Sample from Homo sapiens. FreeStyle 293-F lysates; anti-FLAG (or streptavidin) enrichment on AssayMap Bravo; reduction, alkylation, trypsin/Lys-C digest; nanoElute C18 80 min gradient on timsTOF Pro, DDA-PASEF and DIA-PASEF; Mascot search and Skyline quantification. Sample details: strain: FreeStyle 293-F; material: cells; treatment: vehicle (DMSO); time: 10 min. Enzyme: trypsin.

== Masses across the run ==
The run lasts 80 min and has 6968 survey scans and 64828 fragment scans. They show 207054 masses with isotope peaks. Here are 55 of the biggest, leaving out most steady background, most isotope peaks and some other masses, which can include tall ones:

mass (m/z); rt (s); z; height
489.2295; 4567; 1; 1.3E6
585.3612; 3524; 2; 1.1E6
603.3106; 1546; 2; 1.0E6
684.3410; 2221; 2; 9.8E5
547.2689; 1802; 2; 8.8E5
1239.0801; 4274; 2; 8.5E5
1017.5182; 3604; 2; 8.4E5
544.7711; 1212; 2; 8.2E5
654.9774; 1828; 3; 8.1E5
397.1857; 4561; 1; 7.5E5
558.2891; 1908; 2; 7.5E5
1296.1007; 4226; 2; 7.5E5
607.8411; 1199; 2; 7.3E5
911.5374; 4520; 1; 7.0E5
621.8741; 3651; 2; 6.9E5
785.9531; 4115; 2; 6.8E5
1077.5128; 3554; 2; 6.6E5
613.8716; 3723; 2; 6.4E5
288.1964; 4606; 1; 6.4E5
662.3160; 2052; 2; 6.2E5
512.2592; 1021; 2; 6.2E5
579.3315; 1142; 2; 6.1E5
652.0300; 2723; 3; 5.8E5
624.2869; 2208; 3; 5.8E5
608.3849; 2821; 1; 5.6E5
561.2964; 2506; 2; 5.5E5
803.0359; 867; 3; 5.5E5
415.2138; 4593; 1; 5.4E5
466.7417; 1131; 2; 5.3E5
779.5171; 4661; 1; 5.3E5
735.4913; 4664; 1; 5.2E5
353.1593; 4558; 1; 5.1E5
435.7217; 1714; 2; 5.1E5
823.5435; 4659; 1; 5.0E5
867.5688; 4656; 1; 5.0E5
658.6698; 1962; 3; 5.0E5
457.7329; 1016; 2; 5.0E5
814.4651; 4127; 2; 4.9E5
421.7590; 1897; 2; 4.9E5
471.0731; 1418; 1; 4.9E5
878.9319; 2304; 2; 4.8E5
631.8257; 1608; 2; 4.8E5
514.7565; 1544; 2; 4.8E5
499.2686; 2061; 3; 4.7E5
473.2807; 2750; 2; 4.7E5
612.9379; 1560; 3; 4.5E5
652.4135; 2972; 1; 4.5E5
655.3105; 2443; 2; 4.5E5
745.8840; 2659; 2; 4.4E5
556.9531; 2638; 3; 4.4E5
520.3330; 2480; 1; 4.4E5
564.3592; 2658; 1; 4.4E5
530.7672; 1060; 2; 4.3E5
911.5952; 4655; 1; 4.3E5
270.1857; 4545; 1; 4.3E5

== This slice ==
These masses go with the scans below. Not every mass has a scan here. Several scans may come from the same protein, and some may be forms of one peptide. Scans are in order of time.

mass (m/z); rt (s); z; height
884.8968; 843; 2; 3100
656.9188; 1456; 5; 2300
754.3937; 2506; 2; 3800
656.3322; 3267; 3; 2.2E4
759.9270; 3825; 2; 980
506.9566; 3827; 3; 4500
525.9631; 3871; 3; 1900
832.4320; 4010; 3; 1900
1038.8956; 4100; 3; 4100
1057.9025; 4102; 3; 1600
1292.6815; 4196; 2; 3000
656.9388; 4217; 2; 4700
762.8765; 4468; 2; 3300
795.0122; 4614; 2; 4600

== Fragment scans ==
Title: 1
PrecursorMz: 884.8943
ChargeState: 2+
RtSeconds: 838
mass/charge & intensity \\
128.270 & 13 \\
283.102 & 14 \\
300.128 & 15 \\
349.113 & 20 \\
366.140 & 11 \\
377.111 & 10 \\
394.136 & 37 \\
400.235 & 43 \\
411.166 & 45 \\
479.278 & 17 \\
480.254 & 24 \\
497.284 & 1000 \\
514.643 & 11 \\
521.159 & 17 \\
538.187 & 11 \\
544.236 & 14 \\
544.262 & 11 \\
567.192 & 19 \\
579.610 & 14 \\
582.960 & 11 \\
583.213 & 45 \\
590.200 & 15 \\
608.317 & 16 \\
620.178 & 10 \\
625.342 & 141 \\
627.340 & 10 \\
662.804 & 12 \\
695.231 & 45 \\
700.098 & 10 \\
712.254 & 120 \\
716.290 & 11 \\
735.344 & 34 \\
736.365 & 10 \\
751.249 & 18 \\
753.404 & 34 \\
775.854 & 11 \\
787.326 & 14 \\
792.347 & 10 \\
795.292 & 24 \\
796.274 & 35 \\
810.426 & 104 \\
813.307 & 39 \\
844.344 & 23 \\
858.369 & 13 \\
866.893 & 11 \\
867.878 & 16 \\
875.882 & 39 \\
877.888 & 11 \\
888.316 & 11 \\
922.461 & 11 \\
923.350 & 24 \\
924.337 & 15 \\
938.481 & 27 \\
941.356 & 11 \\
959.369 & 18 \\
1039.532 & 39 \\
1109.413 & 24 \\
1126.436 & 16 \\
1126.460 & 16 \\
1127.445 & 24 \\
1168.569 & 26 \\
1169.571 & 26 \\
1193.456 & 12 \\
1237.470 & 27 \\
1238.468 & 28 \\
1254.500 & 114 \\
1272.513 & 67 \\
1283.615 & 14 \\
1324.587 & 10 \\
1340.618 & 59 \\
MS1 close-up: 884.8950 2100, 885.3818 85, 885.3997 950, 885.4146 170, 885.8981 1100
Interpretation: [Carbamidomethyl]-ENQGDETQGQQPPQR
P(correct): 0.50
Could also be: E[Carbamidomethyl]NQGDETQGQQPPQR (prob. 0.10)
Source protein: Y-box-binding protein 1 (YBX1, P67809), if the peptide is right
Assigned peaks (best match): 497.284: y4+, 625.342: y5+, 712.254: b6-H2O+, 1254.500: b11-H2O+, 810.426: y7+, 1272.513: b11+, 1340.618: y12+, 411.166: b3-H2O+, 583.213: b5-H2O+, 400.235: y3+, 1039.532: y9+, 813.307: b7-H2O+, 875.882: p-H2O++, 753.404: y6+, 938.481: y8+, 1169.571: y10+ iso1, 1168.569: y10+, 1127.445: b10-NH3+, 480.254: y4-NH3+, 959.369: b8+, 608.317: y5-NH3+, 1126.436: b10-H2O+, 283.102: b2-H2O+, 1283.615: y11+, 941.356: b8-H2O+, 736.365: y6-NH3+

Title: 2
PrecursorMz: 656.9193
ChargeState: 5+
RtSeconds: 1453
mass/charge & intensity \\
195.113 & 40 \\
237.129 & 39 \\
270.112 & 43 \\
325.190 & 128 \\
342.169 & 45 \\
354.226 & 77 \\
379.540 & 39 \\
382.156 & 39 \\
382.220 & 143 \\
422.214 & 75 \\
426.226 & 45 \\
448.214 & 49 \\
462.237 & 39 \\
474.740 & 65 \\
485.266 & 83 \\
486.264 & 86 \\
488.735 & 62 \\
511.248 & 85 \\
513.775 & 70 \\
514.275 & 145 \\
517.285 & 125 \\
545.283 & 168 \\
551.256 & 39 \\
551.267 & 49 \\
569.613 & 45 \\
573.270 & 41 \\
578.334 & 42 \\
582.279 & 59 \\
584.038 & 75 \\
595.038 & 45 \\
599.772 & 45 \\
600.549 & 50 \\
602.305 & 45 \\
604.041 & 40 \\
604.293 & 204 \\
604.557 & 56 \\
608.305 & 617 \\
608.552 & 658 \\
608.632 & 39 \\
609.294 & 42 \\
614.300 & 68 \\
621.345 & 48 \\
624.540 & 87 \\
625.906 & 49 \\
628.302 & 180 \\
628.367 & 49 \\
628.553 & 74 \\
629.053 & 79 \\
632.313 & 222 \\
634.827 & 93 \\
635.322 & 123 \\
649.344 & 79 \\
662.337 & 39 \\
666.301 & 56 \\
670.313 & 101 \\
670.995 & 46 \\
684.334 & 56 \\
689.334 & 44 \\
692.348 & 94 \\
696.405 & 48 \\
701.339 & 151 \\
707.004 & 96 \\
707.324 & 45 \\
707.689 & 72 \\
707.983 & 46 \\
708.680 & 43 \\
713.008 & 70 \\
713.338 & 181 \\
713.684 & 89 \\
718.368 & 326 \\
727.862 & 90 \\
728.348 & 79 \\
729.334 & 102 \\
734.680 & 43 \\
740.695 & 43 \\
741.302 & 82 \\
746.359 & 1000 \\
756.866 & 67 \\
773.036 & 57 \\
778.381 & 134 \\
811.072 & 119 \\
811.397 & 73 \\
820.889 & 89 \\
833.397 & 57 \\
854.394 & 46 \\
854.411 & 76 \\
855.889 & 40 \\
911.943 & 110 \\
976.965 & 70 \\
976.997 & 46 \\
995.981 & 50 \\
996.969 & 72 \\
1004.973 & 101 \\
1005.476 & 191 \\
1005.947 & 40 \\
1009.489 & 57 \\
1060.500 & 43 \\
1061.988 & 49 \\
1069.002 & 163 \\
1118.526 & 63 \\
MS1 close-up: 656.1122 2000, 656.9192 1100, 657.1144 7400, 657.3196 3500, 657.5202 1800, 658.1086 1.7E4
Interpretation: unassigned

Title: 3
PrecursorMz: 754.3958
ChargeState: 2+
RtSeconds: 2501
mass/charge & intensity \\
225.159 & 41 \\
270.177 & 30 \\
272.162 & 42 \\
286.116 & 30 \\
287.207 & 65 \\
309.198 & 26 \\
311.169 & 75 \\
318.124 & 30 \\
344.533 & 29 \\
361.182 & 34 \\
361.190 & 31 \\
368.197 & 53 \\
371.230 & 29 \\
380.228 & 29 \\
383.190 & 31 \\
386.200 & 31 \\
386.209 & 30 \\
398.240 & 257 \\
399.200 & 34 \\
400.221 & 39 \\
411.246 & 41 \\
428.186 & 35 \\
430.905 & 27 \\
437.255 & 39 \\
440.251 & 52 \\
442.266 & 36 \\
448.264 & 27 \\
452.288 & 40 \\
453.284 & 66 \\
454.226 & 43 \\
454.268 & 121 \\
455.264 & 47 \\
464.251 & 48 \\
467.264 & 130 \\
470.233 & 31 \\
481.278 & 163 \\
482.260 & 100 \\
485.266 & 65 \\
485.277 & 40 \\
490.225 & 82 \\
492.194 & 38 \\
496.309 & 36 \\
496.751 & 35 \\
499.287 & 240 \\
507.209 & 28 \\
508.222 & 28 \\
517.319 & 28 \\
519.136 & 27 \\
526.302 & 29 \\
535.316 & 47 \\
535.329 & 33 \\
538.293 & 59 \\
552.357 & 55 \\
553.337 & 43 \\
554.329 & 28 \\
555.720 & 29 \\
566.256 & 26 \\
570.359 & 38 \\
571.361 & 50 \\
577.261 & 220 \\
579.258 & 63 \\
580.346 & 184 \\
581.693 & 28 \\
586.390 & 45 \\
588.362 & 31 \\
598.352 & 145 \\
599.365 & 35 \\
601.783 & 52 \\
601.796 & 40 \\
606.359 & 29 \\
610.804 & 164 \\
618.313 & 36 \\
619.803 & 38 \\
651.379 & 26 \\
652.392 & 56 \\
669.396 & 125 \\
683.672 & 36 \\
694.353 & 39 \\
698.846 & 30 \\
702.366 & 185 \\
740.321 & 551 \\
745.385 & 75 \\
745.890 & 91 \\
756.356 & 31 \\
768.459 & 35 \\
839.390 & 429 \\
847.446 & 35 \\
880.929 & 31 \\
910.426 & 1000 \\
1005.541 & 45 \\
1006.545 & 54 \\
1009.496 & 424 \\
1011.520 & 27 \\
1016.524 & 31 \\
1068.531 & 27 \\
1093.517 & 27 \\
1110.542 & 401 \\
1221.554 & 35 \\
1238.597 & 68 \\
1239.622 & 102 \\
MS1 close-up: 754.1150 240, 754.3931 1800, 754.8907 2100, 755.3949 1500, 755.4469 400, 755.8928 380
Interpretation: LGVQTVAVYSEADR
P(correct): 0.99
Source protein: Methylcrotonoyl-CoA carboxylase subunit alpha, mitochondrial (MCCC1, Q96RQ3)
Assigned peaks: 910.426: y8+, 740.321: y6+, 839.390: y7+, 1009.496: y9+, 1110.542: y10+, 398.240: b4+, 499.287: b5+, 577.261: y5+, 580.346: b6-H2O+, 610.804: y11-H2O++, 481.278: b5-H2O+, 598.352: b6+, 669.396: b7+, 482.260: b5-NH3+, 745.890: p-H2O++ iso1, 490.225: y4+, 745.385: p-H2O++, 1238.597: y11+, 272.162: TVA internal, 400.221: QTVA internal, 570.359: a6+, 619.803: y11++, 768.459: b8+, 361.182: y3+, 386.200: GVQT internal, 270.177: b3+, 371.230: TVAV internal, 380.228: b4-H2O+, 1093.517: y10-NH3+, 651.379: b7-H2O+

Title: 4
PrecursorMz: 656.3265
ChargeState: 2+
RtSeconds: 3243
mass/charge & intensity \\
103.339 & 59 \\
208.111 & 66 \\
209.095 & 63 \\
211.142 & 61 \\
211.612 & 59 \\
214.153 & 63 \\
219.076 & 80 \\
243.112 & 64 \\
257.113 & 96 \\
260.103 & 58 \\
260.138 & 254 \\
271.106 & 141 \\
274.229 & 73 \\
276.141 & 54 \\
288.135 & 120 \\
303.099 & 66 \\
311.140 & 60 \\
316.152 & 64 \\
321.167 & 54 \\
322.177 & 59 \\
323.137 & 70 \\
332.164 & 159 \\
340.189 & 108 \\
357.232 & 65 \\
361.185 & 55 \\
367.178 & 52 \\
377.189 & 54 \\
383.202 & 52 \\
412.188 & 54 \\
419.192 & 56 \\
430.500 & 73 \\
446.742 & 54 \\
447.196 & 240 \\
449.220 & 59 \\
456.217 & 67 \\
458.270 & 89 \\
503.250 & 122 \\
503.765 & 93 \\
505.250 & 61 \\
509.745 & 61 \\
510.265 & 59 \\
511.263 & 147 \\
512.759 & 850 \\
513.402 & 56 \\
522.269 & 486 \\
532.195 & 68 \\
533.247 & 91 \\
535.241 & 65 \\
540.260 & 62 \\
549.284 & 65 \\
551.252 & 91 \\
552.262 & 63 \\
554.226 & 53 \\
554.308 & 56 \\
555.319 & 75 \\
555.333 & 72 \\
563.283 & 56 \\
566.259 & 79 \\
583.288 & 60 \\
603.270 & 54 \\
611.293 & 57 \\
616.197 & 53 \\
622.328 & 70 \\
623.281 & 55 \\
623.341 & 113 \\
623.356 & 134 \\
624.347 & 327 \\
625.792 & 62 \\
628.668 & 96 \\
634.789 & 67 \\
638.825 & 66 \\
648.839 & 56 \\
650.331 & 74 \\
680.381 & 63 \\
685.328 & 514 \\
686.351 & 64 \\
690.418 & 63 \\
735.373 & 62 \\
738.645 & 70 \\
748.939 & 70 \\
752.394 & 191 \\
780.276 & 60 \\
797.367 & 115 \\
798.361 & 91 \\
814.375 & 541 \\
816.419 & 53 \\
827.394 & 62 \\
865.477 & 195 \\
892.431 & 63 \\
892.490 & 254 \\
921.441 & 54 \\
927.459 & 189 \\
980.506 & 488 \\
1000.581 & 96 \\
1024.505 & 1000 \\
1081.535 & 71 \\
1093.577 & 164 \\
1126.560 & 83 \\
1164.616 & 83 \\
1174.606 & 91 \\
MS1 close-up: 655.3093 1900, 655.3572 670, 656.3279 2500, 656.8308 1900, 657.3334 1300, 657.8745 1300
Interpretation: WTPIEYFNNK
P(correct): 0.85
Assigned peaks: 1024.505: y8+, 512.759: y8++, 814.375: y6+, 685.328: y5+, 522.269: y4+, 260.138: a2+, 927.459: y7+, 503.250: PIEY internal, 288.135: b2+, 340.189: PIE internal, 322.177: PIE-H2O internal, 563.283: y9++, 554.226: EYFN internal, 367.178: b3-H2O+

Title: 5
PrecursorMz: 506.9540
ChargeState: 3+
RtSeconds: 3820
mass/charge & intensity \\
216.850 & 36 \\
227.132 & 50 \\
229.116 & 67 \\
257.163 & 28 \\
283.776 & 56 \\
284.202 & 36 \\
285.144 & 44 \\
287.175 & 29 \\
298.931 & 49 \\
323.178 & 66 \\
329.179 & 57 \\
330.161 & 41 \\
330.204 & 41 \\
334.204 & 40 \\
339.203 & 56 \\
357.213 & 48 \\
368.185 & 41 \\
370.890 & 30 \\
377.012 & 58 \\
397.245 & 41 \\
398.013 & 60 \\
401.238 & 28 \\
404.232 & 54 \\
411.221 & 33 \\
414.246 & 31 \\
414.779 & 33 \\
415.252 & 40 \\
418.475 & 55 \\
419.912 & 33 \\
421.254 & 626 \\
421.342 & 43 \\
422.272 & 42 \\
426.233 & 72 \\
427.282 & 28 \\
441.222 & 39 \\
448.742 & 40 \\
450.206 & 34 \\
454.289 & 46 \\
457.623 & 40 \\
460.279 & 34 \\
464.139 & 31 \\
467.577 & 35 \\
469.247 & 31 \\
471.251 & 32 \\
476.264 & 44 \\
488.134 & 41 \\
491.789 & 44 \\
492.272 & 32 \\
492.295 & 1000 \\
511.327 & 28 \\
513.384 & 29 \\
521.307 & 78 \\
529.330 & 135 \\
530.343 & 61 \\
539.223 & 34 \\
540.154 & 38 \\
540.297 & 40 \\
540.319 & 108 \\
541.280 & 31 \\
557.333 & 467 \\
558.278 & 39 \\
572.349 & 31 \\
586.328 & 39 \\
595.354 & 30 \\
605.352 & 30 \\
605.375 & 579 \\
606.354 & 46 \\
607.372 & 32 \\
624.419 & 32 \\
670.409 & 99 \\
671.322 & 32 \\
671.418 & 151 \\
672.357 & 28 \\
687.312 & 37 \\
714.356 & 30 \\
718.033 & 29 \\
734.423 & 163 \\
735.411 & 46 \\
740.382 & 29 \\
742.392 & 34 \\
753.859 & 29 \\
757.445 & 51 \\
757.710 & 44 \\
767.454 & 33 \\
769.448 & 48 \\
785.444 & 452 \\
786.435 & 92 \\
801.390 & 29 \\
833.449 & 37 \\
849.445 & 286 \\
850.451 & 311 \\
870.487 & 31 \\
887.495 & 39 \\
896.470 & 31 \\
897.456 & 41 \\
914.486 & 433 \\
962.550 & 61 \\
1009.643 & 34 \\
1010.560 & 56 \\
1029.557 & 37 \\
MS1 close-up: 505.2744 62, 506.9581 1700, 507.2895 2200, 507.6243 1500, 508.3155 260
Interpretation: KVESLLDELAFVR
P(correct): 0.99
Source protein: Alpha-internexin (INA, Q16352)
Assigned peaks: 492.295: y4+, 421.254: y3+, 605.375: y5+, 557.333: b5+, 785.444: b7+, 914.486: b8+, 850.451: y7+ iso1, 849.445: y7+, 734.423: y6+, 670.409: b6+, 426.233: b4-H2O+, 229.116: VE internal, 339.203: b3-H2O+, 1010.560: b9-NH3+, 404.232: y3-NH3+, 757.445: a7+, 357.213: b3+, 897.456: b8-NH3+, 448.742: b8-H2O++, 540.297: b5-NH3+, 896.470: b8-H2O+, 257.163: y2-NH3+

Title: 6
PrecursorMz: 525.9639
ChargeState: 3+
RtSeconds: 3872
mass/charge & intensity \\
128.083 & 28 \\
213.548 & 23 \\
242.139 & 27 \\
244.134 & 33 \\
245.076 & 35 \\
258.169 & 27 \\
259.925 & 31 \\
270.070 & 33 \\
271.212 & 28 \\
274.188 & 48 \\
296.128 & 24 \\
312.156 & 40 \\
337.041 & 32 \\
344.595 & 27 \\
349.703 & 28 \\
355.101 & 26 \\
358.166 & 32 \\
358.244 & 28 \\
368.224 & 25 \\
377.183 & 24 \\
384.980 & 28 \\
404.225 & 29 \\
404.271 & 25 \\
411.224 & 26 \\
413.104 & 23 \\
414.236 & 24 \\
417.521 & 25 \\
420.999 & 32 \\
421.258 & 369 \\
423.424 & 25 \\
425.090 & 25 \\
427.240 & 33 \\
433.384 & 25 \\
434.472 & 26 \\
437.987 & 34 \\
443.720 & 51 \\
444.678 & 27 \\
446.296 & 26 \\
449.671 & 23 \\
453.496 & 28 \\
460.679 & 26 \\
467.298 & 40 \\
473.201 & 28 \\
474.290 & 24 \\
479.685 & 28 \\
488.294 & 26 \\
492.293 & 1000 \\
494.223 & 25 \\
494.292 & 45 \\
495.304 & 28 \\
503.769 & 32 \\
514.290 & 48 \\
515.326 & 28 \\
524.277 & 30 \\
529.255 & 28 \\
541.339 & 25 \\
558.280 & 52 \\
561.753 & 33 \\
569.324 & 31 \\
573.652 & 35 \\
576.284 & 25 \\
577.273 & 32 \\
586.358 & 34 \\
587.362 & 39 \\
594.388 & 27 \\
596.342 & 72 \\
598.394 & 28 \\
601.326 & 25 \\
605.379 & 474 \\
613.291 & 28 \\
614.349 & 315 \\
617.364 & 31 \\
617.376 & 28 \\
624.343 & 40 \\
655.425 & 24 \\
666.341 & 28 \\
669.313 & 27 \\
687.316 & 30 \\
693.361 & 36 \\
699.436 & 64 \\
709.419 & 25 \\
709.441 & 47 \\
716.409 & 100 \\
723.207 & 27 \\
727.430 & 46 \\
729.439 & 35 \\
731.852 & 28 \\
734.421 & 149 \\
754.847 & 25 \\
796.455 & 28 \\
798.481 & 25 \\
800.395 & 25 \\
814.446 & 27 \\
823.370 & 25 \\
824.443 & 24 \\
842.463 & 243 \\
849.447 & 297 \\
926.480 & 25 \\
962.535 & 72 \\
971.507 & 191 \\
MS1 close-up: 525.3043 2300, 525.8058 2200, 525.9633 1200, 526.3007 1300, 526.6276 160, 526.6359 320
Relative to scan 5, the neutral mass is about 57.03 Da heavier. Recurring here: scan 5's y3+, y4+, y5+, y6+ and y7+. Shifted by that mass: scan 5's b3+ to 414.236, b5+ to 614.349, b6+ to 727.430, b7+ to 842.463, b8+ to 971.507.
Interpretation: [Carbamidomethyl]-KVESLLDELAFVR
P(correct): 0.65
Could also be: KVE[Carbamidomethyl]SLLDELAFVR (prob. 0.05)
Source protein: Alpha-internexin (INA, Q16352), if the peptide is right
Assigned peaks (best match): 492.293: y4+, 605.379: y5+, 421.258: y3+, 614.349: b5+, 849.447: y7+, 842.463: b7+, 971.507: b8+, 734.421: y6+, 716.409: y6-H2O+, 962.535: y8+, 596.342: b5-H2O+, 274.188: y2+, 727.430: b6+, 245.076: DE internal, 586.358: a5+, 404.225: y3-NH3+, 709.419: b6-H2O+, 414.236: b3+

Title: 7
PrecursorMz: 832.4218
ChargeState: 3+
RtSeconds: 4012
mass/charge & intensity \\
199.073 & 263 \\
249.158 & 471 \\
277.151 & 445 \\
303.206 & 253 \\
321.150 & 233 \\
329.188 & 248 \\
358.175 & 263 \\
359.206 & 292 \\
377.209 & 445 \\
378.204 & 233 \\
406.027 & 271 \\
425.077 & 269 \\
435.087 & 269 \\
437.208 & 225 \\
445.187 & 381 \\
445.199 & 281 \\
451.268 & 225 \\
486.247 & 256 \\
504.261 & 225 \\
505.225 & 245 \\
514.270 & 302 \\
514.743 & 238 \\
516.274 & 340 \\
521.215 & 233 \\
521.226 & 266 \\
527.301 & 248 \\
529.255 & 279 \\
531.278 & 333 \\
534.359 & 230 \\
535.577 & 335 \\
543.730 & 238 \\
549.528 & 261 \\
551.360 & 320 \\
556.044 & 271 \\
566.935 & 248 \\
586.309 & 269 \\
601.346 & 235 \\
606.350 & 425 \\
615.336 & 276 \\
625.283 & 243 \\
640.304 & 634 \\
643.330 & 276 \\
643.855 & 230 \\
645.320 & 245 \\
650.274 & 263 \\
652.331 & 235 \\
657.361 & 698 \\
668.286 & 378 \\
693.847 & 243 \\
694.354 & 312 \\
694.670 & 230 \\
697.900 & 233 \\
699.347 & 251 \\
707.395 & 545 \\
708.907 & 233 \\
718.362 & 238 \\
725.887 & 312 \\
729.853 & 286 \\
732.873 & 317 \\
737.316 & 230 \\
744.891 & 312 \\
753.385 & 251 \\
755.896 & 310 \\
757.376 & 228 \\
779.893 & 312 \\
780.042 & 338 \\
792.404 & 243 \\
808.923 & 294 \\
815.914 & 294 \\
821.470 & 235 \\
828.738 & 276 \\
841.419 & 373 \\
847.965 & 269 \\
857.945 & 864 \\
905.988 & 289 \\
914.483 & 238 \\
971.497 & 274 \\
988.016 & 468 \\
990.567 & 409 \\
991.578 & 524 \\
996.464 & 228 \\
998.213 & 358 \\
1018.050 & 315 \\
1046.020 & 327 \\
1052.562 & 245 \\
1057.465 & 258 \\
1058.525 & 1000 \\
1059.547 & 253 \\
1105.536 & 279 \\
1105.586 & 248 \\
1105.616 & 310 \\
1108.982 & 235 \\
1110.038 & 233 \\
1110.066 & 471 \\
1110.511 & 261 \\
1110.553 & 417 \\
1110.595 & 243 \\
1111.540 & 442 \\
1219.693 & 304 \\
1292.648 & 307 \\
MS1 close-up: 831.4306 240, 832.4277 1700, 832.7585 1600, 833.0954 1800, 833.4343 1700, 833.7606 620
Interpretation: YLEDFITNITNISQETVHTTR
P(correct): 0.99
Source protein: Exocyst complex component 6 (EXOC6, Q8TAG9)
Assigned peaks: 1058.525: y9+, 857.945: y15++, 249.158: a2+, 988.016: y17++, 277.151: b2+, 377.209: y3+, 1110.553: b19++, 668.286: b5+, 694.354: y12++ iso1, 514.270: y4+, 359.206: y3-H2O+, 643.330: y11++, 971.497: y8+, 586.309: y10++, 521.226: b4+, 650.274: b5-H2O+, 486.247: y8++, 693.847: y12++, 914.483: y16++, 378.204: a3+, 1110.038: y19++, 996.464: b8+

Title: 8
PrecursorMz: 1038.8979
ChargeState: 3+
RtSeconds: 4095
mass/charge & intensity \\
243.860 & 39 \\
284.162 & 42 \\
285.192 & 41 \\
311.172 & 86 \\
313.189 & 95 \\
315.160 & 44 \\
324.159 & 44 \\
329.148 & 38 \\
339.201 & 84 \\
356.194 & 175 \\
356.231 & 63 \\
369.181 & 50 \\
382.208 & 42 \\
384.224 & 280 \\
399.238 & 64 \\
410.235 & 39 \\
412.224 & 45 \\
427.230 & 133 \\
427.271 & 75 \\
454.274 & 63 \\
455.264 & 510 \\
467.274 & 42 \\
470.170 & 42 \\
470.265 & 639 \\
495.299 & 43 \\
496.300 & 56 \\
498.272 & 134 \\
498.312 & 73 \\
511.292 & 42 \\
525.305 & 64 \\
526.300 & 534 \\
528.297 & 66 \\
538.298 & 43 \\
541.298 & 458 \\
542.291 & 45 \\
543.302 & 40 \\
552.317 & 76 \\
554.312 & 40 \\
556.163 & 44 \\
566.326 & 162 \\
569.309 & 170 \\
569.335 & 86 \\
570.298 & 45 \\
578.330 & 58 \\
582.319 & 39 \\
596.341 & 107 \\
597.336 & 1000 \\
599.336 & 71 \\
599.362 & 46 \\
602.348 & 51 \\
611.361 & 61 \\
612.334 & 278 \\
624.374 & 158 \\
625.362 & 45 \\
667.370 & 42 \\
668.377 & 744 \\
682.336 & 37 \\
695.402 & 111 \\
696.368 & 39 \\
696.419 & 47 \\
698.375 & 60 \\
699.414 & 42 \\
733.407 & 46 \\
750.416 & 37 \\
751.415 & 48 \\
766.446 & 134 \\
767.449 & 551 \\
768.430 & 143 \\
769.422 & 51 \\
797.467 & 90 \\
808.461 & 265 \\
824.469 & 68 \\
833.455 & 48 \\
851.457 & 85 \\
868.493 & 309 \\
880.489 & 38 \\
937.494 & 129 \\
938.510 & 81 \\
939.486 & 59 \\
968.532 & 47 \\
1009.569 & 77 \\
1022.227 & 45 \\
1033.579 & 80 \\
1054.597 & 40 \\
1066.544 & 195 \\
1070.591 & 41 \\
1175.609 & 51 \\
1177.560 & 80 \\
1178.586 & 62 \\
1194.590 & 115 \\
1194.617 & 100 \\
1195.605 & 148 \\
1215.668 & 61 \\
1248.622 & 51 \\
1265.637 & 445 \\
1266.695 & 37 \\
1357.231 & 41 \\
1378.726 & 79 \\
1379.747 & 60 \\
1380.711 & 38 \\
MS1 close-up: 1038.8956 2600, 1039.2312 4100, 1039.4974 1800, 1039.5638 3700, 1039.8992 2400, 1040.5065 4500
Interpretation: AVAAAAAAAVTPAAIAAATTTLAQEEPVAAPEPK
P(correct): 0.99
Source protein: Serine/arginine repetitive matrix protein 1 (SRRM1, Q8IYB3)
Assigned peaks: 597.336: b8+, 668.377: b9+, 470.265: y4+, 767.449: b10+, 526.300: b7+, 455.264: b6+, 541.298: y5+, 1265.637: y12+, 868.493: b11+, 384.224: b5+, 612.334: y6+, 808.461: y8+, 1066.544: y10+, 937.494: y9+, 1194.590: y11+, 313.189: b4+, 1177.560: y11-NH3+, 1378.726: y13+, 427.271: a6+, 356.231: a5+, 939.486: y19-NH3++, 1248.622: y12-NH3+, 324.159: PEP internal, 285.192: a4+, 1357.231: y29-H2O++, 329.148: AQE internal

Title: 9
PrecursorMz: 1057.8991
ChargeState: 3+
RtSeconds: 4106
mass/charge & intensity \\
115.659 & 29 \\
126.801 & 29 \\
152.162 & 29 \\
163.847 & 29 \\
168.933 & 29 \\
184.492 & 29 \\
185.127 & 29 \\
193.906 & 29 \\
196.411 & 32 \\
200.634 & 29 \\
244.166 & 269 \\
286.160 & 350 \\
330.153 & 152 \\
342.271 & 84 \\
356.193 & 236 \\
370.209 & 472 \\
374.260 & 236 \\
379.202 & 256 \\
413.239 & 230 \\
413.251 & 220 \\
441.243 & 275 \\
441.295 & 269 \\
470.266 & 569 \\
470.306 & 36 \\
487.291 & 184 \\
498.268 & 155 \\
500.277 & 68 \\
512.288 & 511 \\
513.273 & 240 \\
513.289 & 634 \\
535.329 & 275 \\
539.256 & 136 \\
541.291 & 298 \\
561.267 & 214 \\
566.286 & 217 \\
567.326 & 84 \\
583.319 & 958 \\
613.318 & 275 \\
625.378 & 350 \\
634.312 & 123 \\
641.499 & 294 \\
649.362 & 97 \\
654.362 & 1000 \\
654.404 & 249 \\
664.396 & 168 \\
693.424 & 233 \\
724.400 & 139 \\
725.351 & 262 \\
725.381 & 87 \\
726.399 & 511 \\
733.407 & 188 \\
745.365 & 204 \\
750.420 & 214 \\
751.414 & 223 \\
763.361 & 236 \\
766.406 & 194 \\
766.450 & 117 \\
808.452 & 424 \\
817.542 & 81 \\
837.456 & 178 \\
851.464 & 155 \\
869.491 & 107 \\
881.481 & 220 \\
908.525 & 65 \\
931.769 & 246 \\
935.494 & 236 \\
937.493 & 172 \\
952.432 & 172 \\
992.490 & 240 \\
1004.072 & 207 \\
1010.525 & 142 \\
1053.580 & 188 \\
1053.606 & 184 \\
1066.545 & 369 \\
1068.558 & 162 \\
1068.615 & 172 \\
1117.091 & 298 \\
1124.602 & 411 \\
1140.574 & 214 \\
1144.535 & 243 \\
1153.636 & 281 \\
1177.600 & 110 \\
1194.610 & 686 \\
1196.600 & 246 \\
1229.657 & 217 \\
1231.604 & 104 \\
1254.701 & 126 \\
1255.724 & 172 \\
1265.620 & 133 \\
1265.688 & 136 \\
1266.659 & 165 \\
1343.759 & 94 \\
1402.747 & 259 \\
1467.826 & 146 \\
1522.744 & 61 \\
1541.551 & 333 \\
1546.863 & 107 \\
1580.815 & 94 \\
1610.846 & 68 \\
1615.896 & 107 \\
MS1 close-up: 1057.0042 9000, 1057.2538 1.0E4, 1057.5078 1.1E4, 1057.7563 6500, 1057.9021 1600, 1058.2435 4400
Interpretation: [Carbamidomethyl]-AVAAAAAAAVTPAAIAAATTTLAQEEPVAAPEPK
P(correct): 0.40
Source protein: Serine/arginine repetitive matrix protein 1 (SRRM1, Q8IYB3), if the peptide is right
Assigned peaks: 654.362: b8+, 583.319: b7+, 1194.610: y11+, 470.266: y4+, 512.288: b6+, 370.209: b4+, 808.452: y8+, 1066.545: y10+, 541.291: y5+, 441.243: b5+, 244.166: y2+, 413.251: a5+, 937.493: y9+, 1265.620: y12+, 1580.815: y15+, 725.381: b9+

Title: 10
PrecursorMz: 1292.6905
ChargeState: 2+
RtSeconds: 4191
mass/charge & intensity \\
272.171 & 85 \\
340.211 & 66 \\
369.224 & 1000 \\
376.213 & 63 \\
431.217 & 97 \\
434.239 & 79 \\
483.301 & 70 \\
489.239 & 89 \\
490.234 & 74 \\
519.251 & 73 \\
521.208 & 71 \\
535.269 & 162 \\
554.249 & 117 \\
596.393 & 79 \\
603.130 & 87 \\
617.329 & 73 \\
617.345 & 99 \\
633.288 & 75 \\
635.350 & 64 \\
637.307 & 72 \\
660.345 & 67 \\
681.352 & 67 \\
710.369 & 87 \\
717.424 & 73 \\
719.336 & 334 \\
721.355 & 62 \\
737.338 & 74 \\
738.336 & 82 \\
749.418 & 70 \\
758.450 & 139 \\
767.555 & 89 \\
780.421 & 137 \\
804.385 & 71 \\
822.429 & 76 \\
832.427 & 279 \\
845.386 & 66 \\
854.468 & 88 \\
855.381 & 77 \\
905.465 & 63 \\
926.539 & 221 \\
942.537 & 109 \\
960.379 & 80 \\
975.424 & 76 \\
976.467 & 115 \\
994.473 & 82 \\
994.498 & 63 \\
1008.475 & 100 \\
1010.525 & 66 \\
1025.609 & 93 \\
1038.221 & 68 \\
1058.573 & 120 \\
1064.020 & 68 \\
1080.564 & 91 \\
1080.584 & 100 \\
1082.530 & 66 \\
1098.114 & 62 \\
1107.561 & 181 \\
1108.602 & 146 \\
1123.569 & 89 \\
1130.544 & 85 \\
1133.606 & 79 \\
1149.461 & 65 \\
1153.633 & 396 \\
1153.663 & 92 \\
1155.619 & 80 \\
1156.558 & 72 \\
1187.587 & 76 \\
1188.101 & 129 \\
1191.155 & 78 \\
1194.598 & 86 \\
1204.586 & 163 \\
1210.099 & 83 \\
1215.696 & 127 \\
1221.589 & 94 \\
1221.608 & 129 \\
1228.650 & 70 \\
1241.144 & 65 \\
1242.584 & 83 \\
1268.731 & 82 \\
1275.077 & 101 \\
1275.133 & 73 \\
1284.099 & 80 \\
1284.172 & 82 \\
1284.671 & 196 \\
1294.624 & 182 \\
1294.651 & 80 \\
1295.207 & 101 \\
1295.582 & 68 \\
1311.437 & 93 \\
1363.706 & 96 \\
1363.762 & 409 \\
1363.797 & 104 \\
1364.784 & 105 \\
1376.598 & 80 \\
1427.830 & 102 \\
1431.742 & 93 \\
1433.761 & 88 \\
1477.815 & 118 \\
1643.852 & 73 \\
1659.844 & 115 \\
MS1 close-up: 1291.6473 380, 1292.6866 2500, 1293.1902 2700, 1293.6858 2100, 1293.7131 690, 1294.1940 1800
Interpretation: unassigned

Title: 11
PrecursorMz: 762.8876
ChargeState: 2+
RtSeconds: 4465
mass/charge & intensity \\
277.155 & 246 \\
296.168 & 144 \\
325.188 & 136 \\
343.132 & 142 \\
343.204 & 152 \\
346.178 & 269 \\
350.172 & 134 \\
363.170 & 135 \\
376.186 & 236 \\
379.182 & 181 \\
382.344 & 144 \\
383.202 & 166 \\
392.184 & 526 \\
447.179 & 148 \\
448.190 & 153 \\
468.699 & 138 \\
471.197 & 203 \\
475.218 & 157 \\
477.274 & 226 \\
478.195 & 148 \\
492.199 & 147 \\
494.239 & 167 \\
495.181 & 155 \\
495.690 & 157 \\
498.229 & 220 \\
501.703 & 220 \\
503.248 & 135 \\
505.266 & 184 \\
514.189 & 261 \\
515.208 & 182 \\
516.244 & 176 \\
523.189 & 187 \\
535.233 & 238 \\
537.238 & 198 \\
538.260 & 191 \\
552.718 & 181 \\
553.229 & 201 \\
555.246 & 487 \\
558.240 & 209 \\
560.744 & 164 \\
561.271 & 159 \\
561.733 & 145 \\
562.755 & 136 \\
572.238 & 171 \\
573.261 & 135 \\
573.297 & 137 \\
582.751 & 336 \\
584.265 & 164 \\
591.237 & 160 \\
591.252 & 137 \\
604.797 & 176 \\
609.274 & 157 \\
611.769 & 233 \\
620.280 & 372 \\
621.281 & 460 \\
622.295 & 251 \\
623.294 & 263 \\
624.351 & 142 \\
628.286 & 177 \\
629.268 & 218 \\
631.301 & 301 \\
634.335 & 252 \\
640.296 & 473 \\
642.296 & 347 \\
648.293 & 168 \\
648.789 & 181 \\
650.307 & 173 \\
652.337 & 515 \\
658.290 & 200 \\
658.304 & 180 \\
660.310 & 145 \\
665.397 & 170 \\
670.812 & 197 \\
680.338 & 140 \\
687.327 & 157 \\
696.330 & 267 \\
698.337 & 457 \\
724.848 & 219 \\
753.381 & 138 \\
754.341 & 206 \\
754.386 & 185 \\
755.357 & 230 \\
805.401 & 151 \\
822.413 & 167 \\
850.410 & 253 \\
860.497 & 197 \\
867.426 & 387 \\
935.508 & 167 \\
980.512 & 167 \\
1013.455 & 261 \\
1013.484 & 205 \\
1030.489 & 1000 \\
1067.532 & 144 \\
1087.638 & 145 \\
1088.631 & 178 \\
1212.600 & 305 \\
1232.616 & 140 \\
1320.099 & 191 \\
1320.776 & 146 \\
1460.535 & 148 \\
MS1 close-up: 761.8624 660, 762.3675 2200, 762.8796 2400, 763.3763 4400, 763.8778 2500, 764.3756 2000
Interpretation: YLDLFTNYISLY
P(correct): 0.99
Source protein: ER lumen protein-retaining receptor 1 (KDELR1, P24390)
Assigned peaks: 1030.489: b8+, 392.184: b3+, 652.337: b5+, 867.426: b7+, 1212.600: b10-H2O+, 1013.455: b8-NH3+, 277.155: b2+, 376.186: DLF internal, 755.357: y6-NH3+, 477.274: y4-H2O+, 505.266: b4+, 753.381: b6+

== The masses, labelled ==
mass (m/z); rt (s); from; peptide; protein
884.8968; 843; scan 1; [Carbamidomethyl]-ENQGDETQGQQPPQR (uncertain); YBX1, if the peptide is right
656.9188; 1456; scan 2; no label; -
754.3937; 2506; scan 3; LGVQTVAVYSEADR; MCCC1
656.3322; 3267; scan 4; WTPIEYFNNK; -
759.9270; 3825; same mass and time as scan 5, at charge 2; KVESLLDELAFVR; INA
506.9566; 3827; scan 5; KVESLLDELAFVR; INA
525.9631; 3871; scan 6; [Carbamidomethyl]-KVESLLDELAFVR (uncertain); INA, if the peptide is right
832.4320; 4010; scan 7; YLEDFITNITNISQETVHTTR; EXOC6
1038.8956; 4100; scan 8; AVAAAAAAAVTPAAIAAATTTLAQEEPVAAPEPK; SRRM1
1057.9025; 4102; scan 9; [Carbamidomethyl]-AVAAAAAAAVTPAAIAAATTTLAQEEPVAAPEPK (only a guess); SRRM1, if the peptide is right
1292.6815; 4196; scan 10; no label; -
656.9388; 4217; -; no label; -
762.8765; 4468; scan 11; YLDLFTNYISLY; KDELR1
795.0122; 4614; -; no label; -